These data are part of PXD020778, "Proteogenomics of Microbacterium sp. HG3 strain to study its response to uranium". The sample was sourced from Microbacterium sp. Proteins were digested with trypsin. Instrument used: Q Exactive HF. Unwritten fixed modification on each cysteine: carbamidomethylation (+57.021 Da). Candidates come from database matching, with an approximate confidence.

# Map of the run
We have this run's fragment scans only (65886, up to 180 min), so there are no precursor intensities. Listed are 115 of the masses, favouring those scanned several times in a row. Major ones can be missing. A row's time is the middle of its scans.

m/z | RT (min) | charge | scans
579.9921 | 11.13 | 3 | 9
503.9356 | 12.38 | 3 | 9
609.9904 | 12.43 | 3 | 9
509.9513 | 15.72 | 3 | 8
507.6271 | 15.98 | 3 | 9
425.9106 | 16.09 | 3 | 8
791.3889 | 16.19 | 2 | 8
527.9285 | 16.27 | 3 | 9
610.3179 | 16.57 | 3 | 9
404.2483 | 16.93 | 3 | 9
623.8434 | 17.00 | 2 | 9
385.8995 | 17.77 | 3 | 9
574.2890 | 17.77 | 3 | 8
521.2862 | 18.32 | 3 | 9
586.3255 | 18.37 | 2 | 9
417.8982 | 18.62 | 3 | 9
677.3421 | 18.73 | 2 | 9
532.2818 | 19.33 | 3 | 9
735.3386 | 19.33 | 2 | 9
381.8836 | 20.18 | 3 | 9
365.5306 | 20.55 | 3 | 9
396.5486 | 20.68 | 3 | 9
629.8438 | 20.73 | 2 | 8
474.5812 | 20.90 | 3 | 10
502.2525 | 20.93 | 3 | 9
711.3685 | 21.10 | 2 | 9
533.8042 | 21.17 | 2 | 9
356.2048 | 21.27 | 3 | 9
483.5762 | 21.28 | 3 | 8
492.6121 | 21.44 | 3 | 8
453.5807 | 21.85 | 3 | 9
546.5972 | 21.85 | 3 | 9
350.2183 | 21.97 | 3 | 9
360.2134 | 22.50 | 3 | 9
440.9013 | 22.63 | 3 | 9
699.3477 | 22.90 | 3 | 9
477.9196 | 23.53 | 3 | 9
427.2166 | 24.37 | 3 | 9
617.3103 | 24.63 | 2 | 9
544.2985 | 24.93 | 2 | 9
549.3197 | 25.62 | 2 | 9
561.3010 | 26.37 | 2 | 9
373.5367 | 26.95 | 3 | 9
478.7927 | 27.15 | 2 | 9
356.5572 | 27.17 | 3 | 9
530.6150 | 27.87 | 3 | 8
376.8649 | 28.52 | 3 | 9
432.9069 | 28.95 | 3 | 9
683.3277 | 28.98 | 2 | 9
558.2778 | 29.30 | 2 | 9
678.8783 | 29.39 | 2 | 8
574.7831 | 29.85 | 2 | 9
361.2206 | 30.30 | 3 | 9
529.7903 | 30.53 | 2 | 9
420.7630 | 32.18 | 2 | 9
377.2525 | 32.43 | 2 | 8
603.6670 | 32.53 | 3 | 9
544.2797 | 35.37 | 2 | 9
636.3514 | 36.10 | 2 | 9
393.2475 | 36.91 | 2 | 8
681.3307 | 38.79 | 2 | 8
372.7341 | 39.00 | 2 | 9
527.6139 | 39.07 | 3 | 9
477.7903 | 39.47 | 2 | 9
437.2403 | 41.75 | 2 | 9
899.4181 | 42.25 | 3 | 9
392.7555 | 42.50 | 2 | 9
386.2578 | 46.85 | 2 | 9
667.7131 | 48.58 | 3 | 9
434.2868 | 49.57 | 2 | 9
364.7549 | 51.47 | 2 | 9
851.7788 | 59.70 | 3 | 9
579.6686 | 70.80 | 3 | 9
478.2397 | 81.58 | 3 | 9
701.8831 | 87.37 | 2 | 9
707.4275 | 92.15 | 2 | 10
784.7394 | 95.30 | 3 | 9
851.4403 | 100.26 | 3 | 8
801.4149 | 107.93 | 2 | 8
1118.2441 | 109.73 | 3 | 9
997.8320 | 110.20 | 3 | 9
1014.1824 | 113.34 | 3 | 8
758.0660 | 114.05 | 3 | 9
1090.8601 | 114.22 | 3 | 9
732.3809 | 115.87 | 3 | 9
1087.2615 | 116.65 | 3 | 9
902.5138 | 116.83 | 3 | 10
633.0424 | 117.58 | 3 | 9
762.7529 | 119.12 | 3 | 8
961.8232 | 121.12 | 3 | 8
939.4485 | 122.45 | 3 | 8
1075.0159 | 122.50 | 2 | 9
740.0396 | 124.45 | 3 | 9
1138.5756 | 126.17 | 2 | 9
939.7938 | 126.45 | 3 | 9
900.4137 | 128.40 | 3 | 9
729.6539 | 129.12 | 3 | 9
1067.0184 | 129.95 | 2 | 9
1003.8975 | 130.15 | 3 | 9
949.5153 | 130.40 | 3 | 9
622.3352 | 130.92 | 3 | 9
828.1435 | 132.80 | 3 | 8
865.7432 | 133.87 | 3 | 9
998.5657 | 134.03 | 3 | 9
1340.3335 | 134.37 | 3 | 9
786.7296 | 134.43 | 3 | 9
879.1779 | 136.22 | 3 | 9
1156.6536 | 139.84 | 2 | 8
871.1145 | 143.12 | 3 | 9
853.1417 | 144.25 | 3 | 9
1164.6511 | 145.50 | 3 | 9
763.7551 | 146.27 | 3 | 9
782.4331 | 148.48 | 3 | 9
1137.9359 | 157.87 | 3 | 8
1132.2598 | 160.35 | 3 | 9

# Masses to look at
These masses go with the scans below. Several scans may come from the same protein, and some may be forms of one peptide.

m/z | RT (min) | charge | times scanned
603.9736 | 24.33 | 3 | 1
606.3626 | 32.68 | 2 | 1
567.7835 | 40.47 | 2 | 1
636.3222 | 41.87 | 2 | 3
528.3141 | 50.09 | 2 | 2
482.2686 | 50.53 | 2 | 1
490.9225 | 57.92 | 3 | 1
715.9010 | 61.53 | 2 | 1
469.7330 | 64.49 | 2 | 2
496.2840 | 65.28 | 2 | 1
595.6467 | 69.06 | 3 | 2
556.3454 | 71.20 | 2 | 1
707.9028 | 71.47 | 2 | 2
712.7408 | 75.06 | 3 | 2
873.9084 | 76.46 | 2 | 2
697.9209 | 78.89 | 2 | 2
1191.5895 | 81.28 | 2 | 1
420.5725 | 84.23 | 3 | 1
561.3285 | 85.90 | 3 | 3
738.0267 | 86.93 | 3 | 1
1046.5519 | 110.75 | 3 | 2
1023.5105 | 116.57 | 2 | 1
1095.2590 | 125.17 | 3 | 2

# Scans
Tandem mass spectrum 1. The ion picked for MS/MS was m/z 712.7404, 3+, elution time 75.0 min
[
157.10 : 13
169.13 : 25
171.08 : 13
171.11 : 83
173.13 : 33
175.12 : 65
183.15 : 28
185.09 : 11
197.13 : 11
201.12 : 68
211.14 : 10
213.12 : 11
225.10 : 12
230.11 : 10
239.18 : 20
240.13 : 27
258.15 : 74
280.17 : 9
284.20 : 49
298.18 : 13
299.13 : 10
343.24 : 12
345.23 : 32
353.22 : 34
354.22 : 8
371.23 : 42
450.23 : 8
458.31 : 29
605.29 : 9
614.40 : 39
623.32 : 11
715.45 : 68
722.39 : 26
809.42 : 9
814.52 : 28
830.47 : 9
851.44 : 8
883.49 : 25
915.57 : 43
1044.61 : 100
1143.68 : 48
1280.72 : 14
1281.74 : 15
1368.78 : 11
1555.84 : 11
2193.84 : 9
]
Fragment annotation:
mz,ion
157.10,internal GV
171.11,b2+
173.13,internal LS-CO
175.12,y1+
183.15,internal PL-CO
185.09,internal SP
201.12,internal LS
211.14,internal PL
225.10,internal SH
240.13,internal GLS-H2O
258.15,internal GLS
280.17,internal LSP-H2O
284.20,b3+
298.18,internal LSP
343.24,a4+
345.23,y3+
353.22,b4-H2O+
371.23,b4+
458.31,y4+
614.40,y6+
623.32,internal PLSTSH
715.45,y7+
814.52,y8+
883.49,y17++
915.57,y9+
1044.61,y10+
1143.68,y11+
1280.72,y12+
1281.74,y12+ isotope
1555.84,y15+
Leading candidate: LGLSPLSTSHVETVTGVLAVR
Reliability: almost certain

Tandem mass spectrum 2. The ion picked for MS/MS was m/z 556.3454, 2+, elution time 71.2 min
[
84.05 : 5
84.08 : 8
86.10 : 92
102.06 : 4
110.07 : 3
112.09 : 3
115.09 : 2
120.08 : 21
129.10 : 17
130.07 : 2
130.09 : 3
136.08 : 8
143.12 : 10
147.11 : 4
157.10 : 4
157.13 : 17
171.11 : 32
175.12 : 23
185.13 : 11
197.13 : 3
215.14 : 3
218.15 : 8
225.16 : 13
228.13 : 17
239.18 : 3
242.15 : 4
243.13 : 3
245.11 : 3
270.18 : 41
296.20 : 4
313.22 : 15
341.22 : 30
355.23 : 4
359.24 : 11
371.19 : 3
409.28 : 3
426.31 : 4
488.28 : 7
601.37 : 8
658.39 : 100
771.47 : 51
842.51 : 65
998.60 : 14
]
Fragment annotation:
mz,ion
84.05,imm E-H2O
86.10,imm L/I
102.06,imm E
112.09,imm R-NH3
129.10,internal GV-CO
143.12,a2+
157.10,internal GV
157.13,internal AI-CO
171.11,b2+
175.12,y1+
185.13,internal AI
215.14,internal LE-CO
228.13,internal GVA
242.15,internal AIG
243.13,internal LE
270.18,b3+
313.22,a4+
341.22,b4+
355.23,internal AIGL
359.24,y3+
371.19,internal GLEA
488.28,y4+
601.37,y5+
658.39,y6+
771.47,y7+
842.51,y8+
998.60,y10+
Leading candidate: LGVAIGLEAIR
Reliability: more likely than not
Next best: LGVALGLEAIR, less likely
Protein: 3-hydroxyacyl-CoA dehydrogenase family protein (PWF71_05105, A0AAJ6AQP4, Microbacterium maritypicum)

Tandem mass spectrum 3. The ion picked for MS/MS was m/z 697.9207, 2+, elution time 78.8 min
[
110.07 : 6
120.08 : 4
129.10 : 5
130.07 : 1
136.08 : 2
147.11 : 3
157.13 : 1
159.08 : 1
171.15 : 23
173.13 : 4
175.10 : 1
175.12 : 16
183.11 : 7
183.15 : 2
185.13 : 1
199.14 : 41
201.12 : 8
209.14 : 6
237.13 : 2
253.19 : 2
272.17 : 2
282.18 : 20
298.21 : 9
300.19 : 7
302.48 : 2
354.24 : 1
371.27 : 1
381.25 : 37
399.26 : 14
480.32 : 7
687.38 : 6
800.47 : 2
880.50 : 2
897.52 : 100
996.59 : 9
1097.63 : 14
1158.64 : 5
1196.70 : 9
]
Fragment annotation:
mz,ion
171.15,a2+
173.13,internal VT-CO
175.12,y1+
183.11,internal VT-H2O
199.14,b2+
201.12,internal VT
282.18,internal VVT-H2O
298.21,b3+
300.19,internal VVT
371.27,a4+
381.25,b4-H2O+
399.26,b4+
480.32,b5-H2O+
687.38,y6+
800.47,y7+
880.50,y8-NH3+
897.52,y8+
996.59,y9+
1097.63,y10+
1196.70,y11+
Leading candidate: VVVTVPLGVLQDR
Reliability: almost certain

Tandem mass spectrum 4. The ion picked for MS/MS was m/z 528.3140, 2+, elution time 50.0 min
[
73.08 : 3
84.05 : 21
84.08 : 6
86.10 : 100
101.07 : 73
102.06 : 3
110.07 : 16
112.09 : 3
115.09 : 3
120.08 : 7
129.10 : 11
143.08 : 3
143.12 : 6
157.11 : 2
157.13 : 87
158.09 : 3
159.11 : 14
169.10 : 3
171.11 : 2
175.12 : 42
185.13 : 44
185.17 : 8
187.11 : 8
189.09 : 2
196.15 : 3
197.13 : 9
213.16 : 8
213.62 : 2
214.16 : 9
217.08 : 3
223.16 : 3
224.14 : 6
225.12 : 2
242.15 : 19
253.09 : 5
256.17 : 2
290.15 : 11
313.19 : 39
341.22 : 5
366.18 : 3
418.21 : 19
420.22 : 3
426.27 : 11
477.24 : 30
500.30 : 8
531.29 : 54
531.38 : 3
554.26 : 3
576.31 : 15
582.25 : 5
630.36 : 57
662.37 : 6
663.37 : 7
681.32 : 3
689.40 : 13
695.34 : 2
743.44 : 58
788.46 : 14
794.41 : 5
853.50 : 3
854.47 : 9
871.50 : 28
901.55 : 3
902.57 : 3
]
Fragment annotation:
mz,ion
84.05,imm Q-NH3
86.10,imm L/I
101.07,imm Q
112.09,imm R-NH3
157.13,a2+
158.09,y1-NH3+
175.12,y1+
185.13,b2+
185.17,internal LV-CO
213.16,internal LV
214.16,internal LQ-CO
242.15,internal LQ
290.15,y2+
313.19,b3+
341.22,internal QLV
418.21,y3+
426.27,b4+
531.29,y4+
630.36,y5+
743.44,y6+
853.50,y7-H2O+
854.47,y7-NH3+
871.50,y7+
Leading candidate: ALQLVLQDR
Reliability: almost certain
Protein: Enoyl-CoA hydratase/isomerase family protein (PWF71_04075, A0AAJ6AQ29, Microbacterium maritypicum)
Apparently also in the isolation window: VSEIDHIVLVGGSTR (3+), giving b2+ 187.11, y4+ 420.22, y5+ 477.24, y6+ 576.31, b6+ 681.32, y8+ 788.46, b7+ 794.41, y9+ 901.55

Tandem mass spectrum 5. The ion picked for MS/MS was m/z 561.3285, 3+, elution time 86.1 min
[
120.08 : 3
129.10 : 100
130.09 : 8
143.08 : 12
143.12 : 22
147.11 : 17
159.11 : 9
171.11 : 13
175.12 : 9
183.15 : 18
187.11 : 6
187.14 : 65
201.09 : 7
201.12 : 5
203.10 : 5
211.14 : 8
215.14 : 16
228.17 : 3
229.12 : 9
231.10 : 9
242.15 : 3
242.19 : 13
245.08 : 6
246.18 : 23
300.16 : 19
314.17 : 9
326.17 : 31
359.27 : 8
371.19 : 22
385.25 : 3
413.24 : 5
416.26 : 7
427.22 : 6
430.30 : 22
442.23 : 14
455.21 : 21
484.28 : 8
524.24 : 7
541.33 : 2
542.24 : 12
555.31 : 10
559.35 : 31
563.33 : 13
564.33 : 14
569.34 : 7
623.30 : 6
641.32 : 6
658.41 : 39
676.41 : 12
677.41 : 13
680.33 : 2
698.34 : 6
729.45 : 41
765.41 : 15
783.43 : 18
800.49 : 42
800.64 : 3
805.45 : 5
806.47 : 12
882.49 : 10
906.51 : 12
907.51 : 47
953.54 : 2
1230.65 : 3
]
Fragment annotation:
mz,ion
129.10,y1-H2O+
130.09,y1-NH3+
147.11,y1+
228.17,y2-H2O+
242.15,internal VAA
242.19,b2+
246.18,y2+
300.16,internal AVE
314.17,internal EAI
326.17,internal PLD
359.27,y3+
371.19,internal AAVE
413.24,internal VEAI
430.30,y4+
455.21,internal PLDE
541.33,y5-H2O+
542.24,internal PLDES
559.35,y5+
641.32,internal PLDESV
658.41,y6+
729.45,y7+
765.41,b7-H2O+
783.43,b7+
800.49,y8+
882.49,b8+
953.54,b9+
1230.65,y12+
Leading candidate: LKPLDESVAAVEAIVK
Reliability: almost certain

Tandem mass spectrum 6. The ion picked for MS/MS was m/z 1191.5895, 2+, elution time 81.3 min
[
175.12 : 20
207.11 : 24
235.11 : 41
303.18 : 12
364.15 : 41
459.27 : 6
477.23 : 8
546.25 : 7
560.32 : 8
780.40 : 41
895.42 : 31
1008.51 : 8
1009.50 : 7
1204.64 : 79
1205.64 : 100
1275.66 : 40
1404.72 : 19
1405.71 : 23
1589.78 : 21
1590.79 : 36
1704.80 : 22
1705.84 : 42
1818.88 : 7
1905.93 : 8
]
Fragment annotation: no ion series assigned
Leading candidate: not identified
A peptide near this m/z would explain some peaks: AYELSLDGQEAPVIDGYTGVQR (2+), giving y1+ 175.12, b2+ 235.11, y2+ 303.18, b3+ 364.15, y4+ 459.27, b4+ 477.23, y5+ 560.32, y7+ 780.40, y8+ 895.42, y9+ 1008.51, y11+ 1204.64, y12+ 1275.66, y13+ 1404.72, y15+ 1589.78

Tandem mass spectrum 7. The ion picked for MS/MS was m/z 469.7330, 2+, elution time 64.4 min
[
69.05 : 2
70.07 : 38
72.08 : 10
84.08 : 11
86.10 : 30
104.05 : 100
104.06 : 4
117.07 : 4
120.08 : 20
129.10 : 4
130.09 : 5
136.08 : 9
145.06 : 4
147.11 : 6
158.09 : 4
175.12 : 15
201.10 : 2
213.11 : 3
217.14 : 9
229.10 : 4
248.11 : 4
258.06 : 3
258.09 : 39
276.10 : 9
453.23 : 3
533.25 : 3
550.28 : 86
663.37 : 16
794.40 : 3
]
Fragment annotation:
mz,ion
70.07,imm P
86.10,imm L/I
104.05,imm M
117.07,a2+
120.08,imm F
145.06,b2+
158.09,y1-NH3+
175.12,y1+
201.10,internal PM-CO
229.10,internal PM
248.11,a3+
258.09,b3-H2O+
276.10,b3+
453.23,y3+
533.25,y4-NH3+
550.28,y4+
663.37,y5+
794.40,y6+
Leading candidate: GSMLPMFR
Reliability: almost certain

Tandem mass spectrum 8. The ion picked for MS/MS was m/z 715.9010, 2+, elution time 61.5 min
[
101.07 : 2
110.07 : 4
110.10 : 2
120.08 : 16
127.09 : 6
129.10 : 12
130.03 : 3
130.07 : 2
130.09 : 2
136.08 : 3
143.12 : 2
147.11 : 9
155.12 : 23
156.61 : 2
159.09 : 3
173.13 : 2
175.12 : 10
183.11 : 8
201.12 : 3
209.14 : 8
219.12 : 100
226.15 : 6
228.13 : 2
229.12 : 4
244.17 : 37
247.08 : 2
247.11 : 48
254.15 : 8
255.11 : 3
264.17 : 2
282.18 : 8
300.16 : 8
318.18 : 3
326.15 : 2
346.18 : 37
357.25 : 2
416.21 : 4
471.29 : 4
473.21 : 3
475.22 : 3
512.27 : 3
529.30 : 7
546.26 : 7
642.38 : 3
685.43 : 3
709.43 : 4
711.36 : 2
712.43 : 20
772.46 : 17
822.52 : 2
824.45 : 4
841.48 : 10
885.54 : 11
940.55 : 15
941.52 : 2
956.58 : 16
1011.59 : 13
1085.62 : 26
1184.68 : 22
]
Fragment annotation:
mz,ion
129.10,y1-H2O+
130.09,y1-NH3+
147.11,y1+
173.13,internal IS-CO
183.11,b2-CH4SO+
201.12,internal IS
219.12,a2+
226.15,y2-H2O+
228.13,internal IN
229.12,internal VE
244.17,y2+
247.11,b2+
282.18,b3-CH4SO+
300.16,internal VEA
318.18,a3+
346.18,b3+
357.25,y3+
416.21,internal STIN
471.29,y4+
475.22,b4+
546.26,b5+
642.38,y12++
685.43,y6+
772.46,y7+
885.54,y8+
956.58,y9+
1085.62,y10+
1184.68,y11+
Leading candidate: M(+15.99)VVEAISTINIPK
Reliability: almost certain
Protein: Proline/glycine betaine ABC transporter permease (PWF71_00705, A0AAJ6ANP3, Microbacterium maritypicum)

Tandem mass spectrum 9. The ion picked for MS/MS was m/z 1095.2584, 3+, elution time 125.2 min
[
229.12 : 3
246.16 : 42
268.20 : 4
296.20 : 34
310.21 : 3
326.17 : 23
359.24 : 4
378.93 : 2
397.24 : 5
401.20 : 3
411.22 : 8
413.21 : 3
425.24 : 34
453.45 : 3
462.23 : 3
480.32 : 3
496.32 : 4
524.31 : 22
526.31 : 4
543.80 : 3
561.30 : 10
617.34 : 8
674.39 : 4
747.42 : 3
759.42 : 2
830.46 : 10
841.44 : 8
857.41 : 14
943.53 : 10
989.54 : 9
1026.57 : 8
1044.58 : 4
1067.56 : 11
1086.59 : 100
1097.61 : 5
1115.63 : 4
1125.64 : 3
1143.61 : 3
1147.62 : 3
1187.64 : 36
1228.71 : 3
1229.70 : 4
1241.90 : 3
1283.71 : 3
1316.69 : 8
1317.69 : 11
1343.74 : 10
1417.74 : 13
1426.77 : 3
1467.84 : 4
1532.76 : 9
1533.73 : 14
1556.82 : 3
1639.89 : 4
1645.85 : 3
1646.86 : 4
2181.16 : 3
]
Fragment annotation:
mz,ion
229.12,b2+
246.16,y2+
296.20,internal PVV
310.21,internal LPV
326.17,b3+
397.24,a4+
401.20,internal TALD
425.24,b4+
462.23,y4+
496.32,a5+
524.31,b5+
526.31,internal PPFAI
543.80,y10++
561.30,y5+
617.34,internal PVPSHV
674.39,y6+
989.54,y9+
1086.59,y10+
1187.64,y11+
1316.69,y12+
1317.69,y12+ isotope
1417.74,y13+
1532.76,y14+
1645.85,y15+
1646.86,y15+ isotope
Leading candidate: DLPVVPVPSHVAAALTALDTETPPFAIVTDAR
Reliability: highly likely

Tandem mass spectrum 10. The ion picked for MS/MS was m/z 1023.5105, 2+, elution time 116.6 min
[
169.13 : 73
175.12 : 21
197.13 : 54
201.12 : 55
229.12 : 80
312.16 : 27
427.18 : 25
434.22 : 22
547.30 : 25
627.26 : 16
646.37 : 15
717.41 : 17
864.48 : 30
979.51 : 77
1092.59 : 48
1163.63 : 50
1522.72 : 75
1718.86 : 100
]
Fragment annotation:
mz,ion
169.13,internal VP-CO
175.12,y1+
197.13,internal VP
201.12,a2+
229.12,b2+
312.16,internal PVD
427.18,internal PVDD
434.22,y4+
547.30,y5+
627.26,internal PVDDEA
646.37,y6+
717.41,y7+
864.48,y8+
979.51,y9+
1092.59,y10+
1163.63,y11+
1522.72,y14+
1718.86,y16+
Leading candidate: EVVPVDDEALDFAVIAMGR
Reliability: almost certain

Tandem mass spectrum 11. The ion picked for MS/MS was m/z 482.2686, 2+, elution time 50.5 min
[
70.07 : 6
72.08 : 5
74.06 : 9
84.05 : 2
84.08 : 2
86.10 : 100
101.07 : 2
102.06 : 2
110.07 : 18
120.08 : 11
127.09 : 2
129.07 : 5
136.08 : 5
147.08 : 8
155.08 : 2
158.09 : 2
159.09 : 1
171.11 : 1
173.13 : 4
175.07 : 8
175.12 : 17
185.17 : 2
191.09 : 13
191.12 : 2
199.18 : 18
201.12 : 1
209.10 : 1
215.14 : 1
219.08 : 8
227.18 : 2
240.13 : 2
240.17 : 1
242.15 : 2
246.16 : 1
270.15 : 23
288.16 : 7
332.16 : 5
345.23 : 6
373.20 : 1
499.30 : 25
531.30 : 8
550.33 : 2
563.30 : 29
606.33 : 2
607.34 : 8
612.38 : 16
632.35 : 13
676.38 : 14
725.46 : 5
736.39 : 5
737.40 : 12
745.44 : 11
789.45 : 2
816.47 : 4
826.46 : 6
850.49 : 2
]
Fragment annotation:
mz,ion
86.10,imm L/I
147.08,a2+
158.09,y1-NH3+
171.11,internal LG
173.13,internal SL-CO
175.07,b2+
175.12,y1+
199.18,internal LL-CO
201.12,internal SL
227.18,internal LL
246.16,y2+
270.15,b3-H2O+
288.16,b3+
499.30,y5-CH4SO+
563.30,y5+
612.38,y6-CH4SO+
676.38,y6+
725.46,y7-CH4SO+
Leading candidate: SSLLGM(+15.99)LAR
Reliability: almost certain
Protein: Proline/glycine betaine ABC transporter permease (PWF71_00705, A0AAJ6ANP3, Microbacterium maritypicum)
Apparently also in the isolation window: M(+15.99)ALTWGIR (2+), giving b2+ 219.08, b3+ 332.16, y3+ 345.23, y4+ 531.30, y5+ 632.35, y6+ 745.44, y7+ 816.47

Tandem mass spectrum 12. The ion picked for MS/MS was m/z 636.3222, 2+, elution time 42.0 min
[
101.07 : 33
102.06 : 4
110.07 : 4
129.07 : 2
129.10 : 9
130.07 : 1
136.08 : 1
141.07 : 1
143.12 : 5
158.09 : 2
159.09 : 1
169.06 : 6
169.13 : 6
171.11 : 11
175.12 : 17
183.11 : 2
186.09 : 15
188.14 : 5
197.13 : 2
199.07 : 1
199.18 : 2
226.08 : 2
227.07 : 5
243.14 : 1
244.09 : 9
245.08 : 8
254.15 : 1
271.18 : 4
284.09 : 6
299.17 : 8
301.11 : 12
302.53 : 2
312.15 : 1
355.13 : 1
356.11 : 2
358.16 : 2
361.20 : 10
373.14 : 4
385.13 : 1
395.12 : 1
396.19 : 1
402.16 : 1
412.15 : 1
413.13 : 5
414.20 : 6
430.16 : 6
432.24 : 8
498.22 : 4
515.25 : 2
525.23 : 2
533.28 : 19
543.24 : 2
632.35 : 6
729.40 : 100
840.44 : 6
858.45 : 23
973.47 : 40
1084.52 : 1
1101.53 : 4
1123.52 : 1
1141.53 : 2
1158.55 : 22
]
Fragment annotation:
mz,ion
101.07,imm Q
102.06,imm E
143.12,a2+
158.09,y1-NH3+
159.09,imm W
169.13,internal PV-CO
171.11,b2+
175.12,y1+
186.09,internal GQ
197.13,internal PV
227.07,internal DE-H2O
244.09,internal QD
245.08,internal DE
271.18,a3+
299.17,b3+
301.11,internal GQD
355.13,internal QDE-H2O
361.20,y2+
373.14,internal QDE
396.19,b4-H2O+
414.20,b4+
430.16,internal GQDE
432.24,y3+
515.25,a5+
525.23,b5-H2O+
533.28,y4+
543.24,b5+
632.35,y5+
729.40,y6+
840.44,y7-H2O+
858.45,y7+
973.47,y8+
1101.53,y9+
1141.53,y10-NH3+
1158.55,y10+
Leading candidate: IGQDEPVTAWR
Reliability: almost certain

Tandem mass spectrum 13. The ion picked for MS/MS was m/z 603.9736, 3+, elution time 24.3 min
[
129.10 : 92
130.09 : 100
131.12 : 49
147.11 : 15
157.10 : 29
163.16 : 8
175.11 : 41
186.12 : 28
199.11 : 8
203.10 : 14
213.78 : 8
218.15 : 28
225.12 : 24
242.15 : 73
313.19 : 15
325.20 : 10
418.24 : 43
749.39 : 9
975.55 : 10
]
Fragment annotation:
mz,ion
225.12,b2-NH3+
242.15,b2+
313.19,b3+
418.24,y4+
Leading candidate: IQAPEGEGREIPDAATR
Reliability: about even

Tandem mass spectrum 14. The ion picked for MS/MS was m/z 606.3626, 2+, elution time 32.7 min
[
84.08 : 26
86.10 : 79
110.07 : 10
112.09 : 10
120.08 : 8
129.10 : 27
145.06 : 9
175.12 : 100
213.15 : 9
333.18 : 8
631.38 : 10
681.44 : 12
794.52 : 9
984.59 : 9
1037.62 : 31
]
Fragment annotation:
mz,ion
86.10,imm L/I
112.09,imm R-NH3
175.12,y1+
681.44,b6+
794.52,b7+
984.59,y8+
1037.62,b9+
Leading candidate: RALQLVLQDR
Reliability: highly likely
Protein: Enoyl-CoA hydratase/isomerase family protein (PWF71_04075, A0AAJ6AQ29, Microbacterium maritypicum)

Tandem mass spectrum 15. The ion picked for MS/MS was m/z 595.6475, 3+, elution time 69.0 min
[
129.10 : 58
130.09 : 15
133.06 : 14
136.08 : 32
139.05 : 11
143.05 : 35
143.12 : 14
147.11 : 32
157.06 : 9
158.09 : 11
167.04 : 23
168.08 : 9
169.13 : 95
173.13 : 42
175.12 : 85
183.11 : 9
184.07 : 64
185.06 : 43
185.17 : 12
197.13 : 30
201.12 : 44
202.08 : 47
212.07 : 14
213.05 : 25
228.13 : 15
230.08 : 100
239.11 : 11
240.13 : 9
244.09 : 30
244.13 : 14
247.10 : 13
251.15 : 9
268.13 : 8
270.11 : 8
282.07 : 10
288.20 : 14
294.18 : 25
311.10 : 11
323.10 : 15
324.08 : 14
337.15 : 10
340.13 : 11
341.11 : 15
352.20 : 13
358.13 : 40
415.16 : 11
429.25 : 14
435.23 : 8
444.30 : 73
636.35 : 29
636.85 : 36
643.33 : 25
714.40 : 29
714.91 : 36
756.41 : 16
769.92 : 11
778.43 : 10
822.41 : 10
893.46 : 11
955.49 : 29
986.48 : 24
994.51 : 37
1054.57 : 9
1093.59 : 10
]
Fragment annotation:
mz,ion
158.09,y1-NH3+
175.12,y1+
202.08,a2+
212.07,b2-H2O+
213.05,b2-NH3+
230.08,b2+
244.13,internal GVS
288.20,y2+
340.13,b3-H2O+
341.11,b3-NH3+
358.13,b3+
415.16,b4+
429.25,y7++
444.30,y3+
636.35,y11++
636.85,y11++ isotope
714.40,y13++
714.91,y13++ isotope
769.92,y14-NH3++
778.43,y14++
955.49,y8-NH3+
Leading candidate: NDQGVSLVDQAVDRLR
Reliability: almost certain

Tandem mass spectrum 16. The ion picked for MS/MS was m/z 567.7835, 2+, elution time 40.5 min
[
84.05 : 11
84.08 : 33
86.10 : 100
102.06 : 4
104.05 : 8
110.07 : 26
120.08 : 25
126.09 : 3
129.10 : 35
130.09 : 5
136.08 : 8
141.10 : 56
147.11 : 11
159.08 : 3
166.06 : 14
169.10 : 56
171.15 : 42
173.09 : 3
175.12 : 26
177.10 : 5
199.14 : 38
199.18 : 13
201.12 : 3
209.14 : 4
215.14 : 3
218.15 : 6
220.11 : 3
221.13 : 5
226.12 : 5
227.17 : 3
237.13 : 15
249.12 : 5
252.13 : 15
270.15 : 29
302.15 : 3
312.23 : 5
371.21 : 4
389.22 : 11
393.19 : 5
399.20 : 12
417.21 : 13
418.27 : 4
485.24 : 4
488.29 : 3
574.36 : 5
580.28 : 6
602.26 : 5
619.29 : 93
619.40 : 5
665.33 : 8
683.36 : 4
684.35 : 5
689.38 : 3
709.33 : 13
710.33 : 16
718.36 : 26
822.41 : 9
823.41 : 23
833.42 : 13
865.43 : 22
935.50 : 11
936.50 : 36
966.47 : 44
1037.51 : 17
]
Fragment annotation:
mz,ion
84.05,imm E-H2O
102.06,imm E
104.05,imm M
120.08,imm F
141.10,a2+
169.10,b2+
173.09,internal AT
175.12,y1+
221.13,internal TF-CO
249.12,internal TF
252.13,b3-H2O+
270.15,b3+
389.22,a4+
393.19,y3+
399.20,b4-H2O+
417.21,b4+
602.26,y5-NH3+
619.29,y5+
718.36,y6+
865.43,y7+
966.47,y8+
1037.51,y9+
Leading candidate: PATFVPESMR
Reliability: almost certain
Protein: Hemolysin family protein (NMQ05_07890, A0ACD4BAI9, Microbacterium maritypicum)

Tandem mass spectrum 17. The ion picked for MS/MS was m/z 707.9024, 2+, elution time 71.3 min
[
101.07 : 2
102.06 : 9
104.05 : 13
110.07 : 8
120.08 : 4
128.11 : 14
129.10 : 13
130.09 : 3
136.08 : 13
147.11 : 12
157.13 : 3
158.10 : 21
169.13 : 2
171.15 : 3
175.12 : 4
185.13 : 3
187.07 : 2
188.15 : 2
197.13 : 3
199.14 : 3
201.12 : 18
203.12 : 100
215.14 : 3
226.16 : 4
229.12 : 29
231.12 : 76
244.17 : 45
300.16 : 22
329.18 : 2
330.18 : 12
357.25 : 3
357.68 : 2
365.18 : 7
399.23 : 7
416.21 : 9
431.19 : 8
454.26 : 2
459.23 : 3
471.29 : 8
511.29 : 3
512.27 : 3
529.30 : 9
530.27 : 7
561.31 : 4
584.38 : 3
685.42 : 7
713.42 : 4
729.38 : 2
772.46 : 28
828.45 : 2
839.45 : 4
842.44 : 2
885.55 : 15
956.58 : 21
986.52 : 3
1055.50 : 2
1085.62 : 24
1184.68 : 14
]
Compared with scan 8, the neutral mass is about 16.00 Da lighter. Shared peaks include scan 8's y3+, y4+, y6+, y7+, y8+, y9+, y10+ and y11+. Moved by the same mass: that scan's b2+ to 231.12, b3+ to 330.18, b4+ to 459.23, b5+ to 530.27.
Fragment annotation:
mz,ion
102.06,imm E
104.05,imm M
129.10,y1-H2O+
130.09,y1-NH3+
147.11,y1+
157.13,internal AI-CO
171.15,internal VV-CO
185.13,internal AI
197.13,internal TI-H2O
199.14,internal VV
201.12,internal IS
203.12,a2+
215.14,internal TI
226.16,y2-H2O+
229.12,internal VE
231.12,b2+
244.17,y2+
300.16,internal VEA
329.18,internal TIN
330.18,b3+
357.25,y3+
399.23,internal VVEA
416.21,internal STIN
454.26,y4-NH3+
459.23,b4+
471.29,y4+
530.27,b5+
584.38,y5+
685.42,y6+
772.46,y7+
885.55,y8+
956.58,y9+
1085.62,y10+
1184.68,y11+
Leading candidate: MVVEAISTINIPK
Reliability: almost certain
Protein: Proline/glycine betaine ABC transporter permease (PWF71_00705, A0AAJ6ANP3, Microbacterium maritypicum)

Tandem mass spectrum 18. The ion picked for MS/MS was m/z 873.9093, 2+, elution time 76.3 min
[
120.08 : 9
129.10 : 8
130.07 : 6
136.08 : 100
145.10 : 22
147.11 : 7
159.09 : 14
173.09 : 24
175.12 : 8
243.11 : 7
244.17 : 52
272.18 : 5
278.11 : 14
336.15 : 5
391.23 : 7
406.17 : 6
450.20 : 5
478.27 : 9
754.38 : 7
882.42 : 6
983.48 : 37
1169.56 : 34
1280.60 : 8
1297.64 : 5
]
Fragment annotation:
mz,ion
120.08,imm F
129.10,y1-H2O+
136.08,imm Y
145.10,a2+
147.11,y1+
159.09,imm W
173.09,b2+
243.11,internal NQ
244.17,y2+
278.11,internal YN
336.15,b3+
391.23,y3+
406.17,internal YNQ
450.20,b4+
478.27,y4+
754.38,y6+
882.42,y7+
983.48,y8+
1169.56,y9+
1280.60,y10-NH3+
1297.64,y10+
Leading candidate: TAYNQWTQFESFPK
Reliability: almost certain

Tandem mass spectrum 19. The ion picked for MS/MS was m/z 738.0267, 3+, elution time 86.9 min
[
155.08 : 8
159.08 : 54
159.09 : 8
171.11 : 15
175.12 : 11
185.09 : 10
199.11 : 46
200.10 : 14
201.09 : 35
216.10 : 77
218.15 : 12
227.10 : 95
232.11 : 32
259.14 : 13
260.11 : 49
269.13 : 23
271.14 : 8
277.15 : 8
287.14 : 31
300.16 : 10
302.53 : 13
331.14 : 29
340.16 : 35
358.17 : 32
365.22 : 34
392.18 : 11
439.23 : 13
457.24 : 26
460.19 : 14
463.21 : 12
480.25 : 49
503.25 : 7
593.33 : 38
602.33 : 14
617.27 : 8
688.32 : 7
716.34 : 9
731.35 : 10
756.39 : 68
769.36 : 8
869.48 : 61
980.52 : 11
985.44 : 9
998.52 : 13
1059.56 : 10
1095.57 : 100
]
Fragment annotation:
mz,ion
159.08,b2+
171.11,internal AV
199.11,internal PE-CO
200.10,internal AGA
201.09,internal AE
216.10,b3+
218.15,y2+
227.10,internal PE
232.11,y4-NH3++
259.14,a4+
260.11,internal VC
269.13,b4-H2O+
271.14,internal AGAA
277.15,internal LY
287.14,b4+
300.16,internal VAE
331.14,internal AVC
340.16,b5-H2O+
358.17,b5+
365.22,y3+
392.18,internal YLD
439.23,b6-H2O+
457.24,b6+
460.19,internal CVAE
480.25,y4+
503.25,internal PELY
593.33,y5+
617.27,b7+
716.34,b8+
756.39,y6+
769.36,b9-H2O+
869.48,y7+
980.52,y8-H2O+
985.44,b11-H2O+
998.52,y8+
1095.57,y9+
Leading candidate: SAGAAVCVAESNPELYLDFAK
Reliability: almost certain

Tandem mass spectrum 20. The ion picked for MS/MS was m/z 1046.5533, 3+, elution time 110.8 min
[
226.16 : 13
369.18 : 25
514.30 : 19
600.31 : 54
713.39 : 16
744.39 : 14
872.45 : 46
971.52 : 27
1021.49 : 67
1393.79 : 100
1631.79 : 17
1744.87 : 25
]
Fragment annotation:
mz,ion
369.18,internal GPVD
600.31,y7+
713.39,y8+
1021.49,b9+
1393.79,y16+
1631.79,b15+
1744.87,b16+
Leading candidate: RDYSSEVAIGPVDLEIPAGGITALIGPNGAGK
Reliability: about even
Protein: ATP-binding cassette domain-containing protein (NMQ05_03535, A0ACD4B8B4, Microbacterium maritypicum), if the peptide is right

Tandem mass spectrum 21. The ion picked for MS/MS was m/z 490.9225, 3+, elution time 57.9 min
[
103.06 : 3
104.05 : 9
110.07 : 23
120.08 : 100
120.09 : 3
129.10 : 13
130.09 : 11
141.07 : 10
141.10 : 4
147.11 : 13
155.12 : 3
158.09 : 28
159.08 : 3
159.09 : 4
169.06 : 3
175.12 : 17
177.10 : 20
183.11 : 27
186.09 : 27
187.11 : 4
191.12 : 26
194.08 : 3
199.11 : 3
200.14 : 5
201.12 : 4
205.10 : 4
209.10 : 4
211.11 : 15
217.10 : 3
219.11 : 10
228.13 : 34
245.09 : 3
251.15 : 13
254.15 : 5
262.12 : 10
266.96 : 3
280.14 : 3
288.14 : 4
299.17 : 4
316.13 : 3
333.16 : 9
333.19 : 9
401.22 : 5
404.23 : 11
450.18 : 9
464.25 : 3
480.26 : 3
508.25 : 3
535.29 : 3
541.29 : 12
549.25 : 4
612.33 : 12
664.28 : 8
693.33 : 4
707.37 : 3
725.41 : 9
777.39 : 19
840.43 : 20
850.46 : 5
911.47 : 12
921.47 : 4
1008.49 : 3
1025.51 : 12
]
Fragment annotation:
mz,ion
110.07,imm H
120.08,imm F
129.10,y1-H2O+
130.09,y1-NH3+
147.11,y1+
158.09,internal NA-CO
159.09,imm W
186.09,internal NA
191.12,internal AF-CO
200.14,a2+
209.10,internal AH
211.11,b2-NH3+
219.11,internal AF
228.13,b2+
262.12,internal FN
280.14,internal AHA
299.17,b3+
333.16,internal NAF
333.19,y2+
404.23,y3+
541.29,y4+
612.33,y5+
725.41,y6+
840.43,y7+
911.47,y8+
1008.49,y9-NH3+
1025.51,y9+
Leading candidate: LNAFNADLAHAWK
Reliability: almost certain
Protein: Enoyl-CoA hydratase/isomerase family protein (PWF71_04075, A0AAJ6AQ29, Microbacterium maritypicum)

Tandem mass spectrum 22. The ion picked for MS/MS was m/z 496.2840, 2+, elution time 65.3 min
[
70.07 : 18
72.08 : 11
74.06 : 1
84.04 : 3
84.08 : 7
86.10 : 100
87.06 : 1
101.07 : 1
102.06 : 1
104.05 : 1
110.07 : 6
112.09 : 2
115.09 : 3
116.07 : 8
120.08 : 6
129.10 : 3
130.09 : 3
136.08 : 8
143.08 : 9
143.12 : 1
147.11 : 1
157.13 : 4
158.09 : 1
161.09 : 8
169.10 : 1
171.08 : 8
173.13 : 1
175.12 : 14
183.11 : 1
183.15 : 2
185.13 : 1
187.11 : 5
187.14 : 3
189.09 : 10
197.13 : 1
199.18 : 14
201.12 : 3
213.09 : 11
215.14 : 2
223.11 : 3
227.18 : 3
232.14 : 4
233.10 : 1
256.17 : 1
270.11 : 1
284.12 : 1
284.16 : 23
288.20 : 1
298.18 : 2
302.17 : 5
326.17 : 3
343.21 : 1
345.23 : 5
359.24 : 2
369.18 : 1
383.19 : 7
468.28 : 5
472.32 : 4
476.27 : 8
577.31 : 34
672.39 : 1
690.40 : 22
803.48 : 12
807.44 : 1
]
Fragment annotation:
mz,ion
74.06,imm T
86.10,imm L/I
104.05,imm M
112.09,imm R-NH3
158.09,y1-NH3+
161.09,a2+
171.08,b2-H2O+
175.12,y1+
187.14,internal TL-CO
189.09,b2+
197.13,internal TL-H2O
199.18,internal LL-CO
215.14,internal TL
227.18,internal LL
232.14,y2+
233.10,internal TM
284.16,b3-H2O+
302.17,b3+
345.23,y3+
476.27,y4+
577.31,y5+
672.39,y6-H2O+
690.40,y6+
803.48,y7+
Leading candidate: STLLTMIGR
Reliability: almost certain
Protein: ATP-binding cassette domain-containing protein (NMQ05_03535, A0ACD4B8B4, Microbacterium maritypicum)

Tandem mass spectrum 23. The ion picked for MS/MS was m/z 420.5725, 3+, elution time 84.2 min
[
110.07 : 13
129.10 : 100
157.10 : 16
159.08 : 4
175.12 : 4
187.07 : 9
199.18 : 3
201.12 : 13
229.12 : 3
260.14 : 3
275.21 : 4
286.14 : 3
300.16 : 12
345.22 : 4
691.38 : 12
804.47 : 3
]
Fragment annotation:
mz,ion
129.10,a2+
157.10,b2+
159.08,internal AD-CO
187.07,internal AD
201.12,internal DL-CO
229.12,internal DL
260.14,internal MK
275.21,y2+
286.14,internal VAD
300.16,internal ADL
691.38,y6+
804.47,y7+
Leading candidate: GVADLLDAVMKK
Reliability: highly likely

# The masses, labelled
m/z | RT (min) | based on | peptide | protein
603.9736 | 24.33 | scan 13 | IQAPEGEGREIPDAATR (uncertain) | -
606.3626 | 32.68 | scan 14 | RALQLVLQDR | Enoyl-CoA hydratase/isomerase family protein (A0AAJ6AQ29)
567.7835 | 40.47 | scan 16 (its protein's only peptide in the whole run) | PATFVPESMR | Hemolysin family protein (A0ACD4BAI9) (rests on one peptide)
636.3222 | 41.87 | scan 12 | IGQDEPVTAWR | -
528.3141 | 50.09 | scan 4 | ALQLVLQDR | Enoyl-CoA hydratase/isomerase family protein (A0AAJ6AQ29)
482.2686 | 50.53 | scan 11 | SSLLGM(+15.99)LAR | Proline/glycine betaine ABC transporter permease (A0AAJ6ANP3)
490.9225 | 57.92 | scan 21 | LNAFNADLAHAWK | Enoyl-CoA hydratase/isomerase family protein (A0AAJ6AQ29)
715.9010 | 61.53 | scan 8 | M(+15.99)VVEAISTINIPK | Proline/glycine betaine ABC transporter permease (A0AAJ6ANP3)
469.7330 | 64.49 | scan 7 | GSMLPMFR | -
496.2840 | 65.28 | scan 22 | STLLTMIGR | ATP-binding cassette domain-containing protein (A0ACD4B8B4)
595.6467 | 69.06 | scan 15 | NDQGVSLVDQAVDRLR | -
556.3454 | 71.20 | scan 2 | LGVAIGLEAIR (I or L uncertain) | 3-hydroxyacyl-CoA dehydrogenase family protein (A0AAJ6AQP4)
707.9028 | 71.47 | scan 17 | MVVEAISTINIPK | Proline/glycine betaine ABC transporter permease (A0AAJ6ANP3)
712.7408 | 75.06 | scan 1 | LGLSPLSTSHVETVTGVLAVR | -
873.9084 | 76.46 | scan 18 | TAYNQWTQFESFPK | -
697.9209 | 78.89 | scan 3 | VVVTVPLGVLQDR | -
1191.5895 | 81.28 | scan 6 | unlabelled | -
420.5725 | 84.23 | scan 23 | GVADLLDAVMKK | -
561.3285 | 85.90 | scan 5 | LKPLDESVAAVEAIVK | -
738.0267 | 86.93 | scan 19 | SAGAAVCVAESNPELYLDFAK | -
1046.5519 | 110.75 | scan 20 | RDYSSEVAIGPVDLEIPAGGITALIGPNGAGK (uncertain) | ATP-binding cassette domain-containing protein (A0ACD4B8B4), if the peptide is right
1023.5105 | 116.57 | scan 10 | EVVPVDDEALDFAVIAMGR | -
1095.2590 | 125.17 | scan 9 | DLPVVPVPSHVAAALTALDTETPPFAIVTDAR | -

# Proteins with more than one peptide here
- Scans 4, 14 and 21: 3 peptides of Enoyl-CoA hydratase/isomerase family protein (PWF71_04075, A0AAJ6AQ29, Microbacterium maritypicum). These scans cover residues 24-36 and 158-167 of its 266 residues.
- Scans 8, 11 and 17: 2 peptides of Proline/glycine betaine ABC transporter permease (PWF71_00705, A0AAJ6ANP3, Microbacterium maritypicum). These scans cover residues 237-249 and 279-287 of its 333 residues.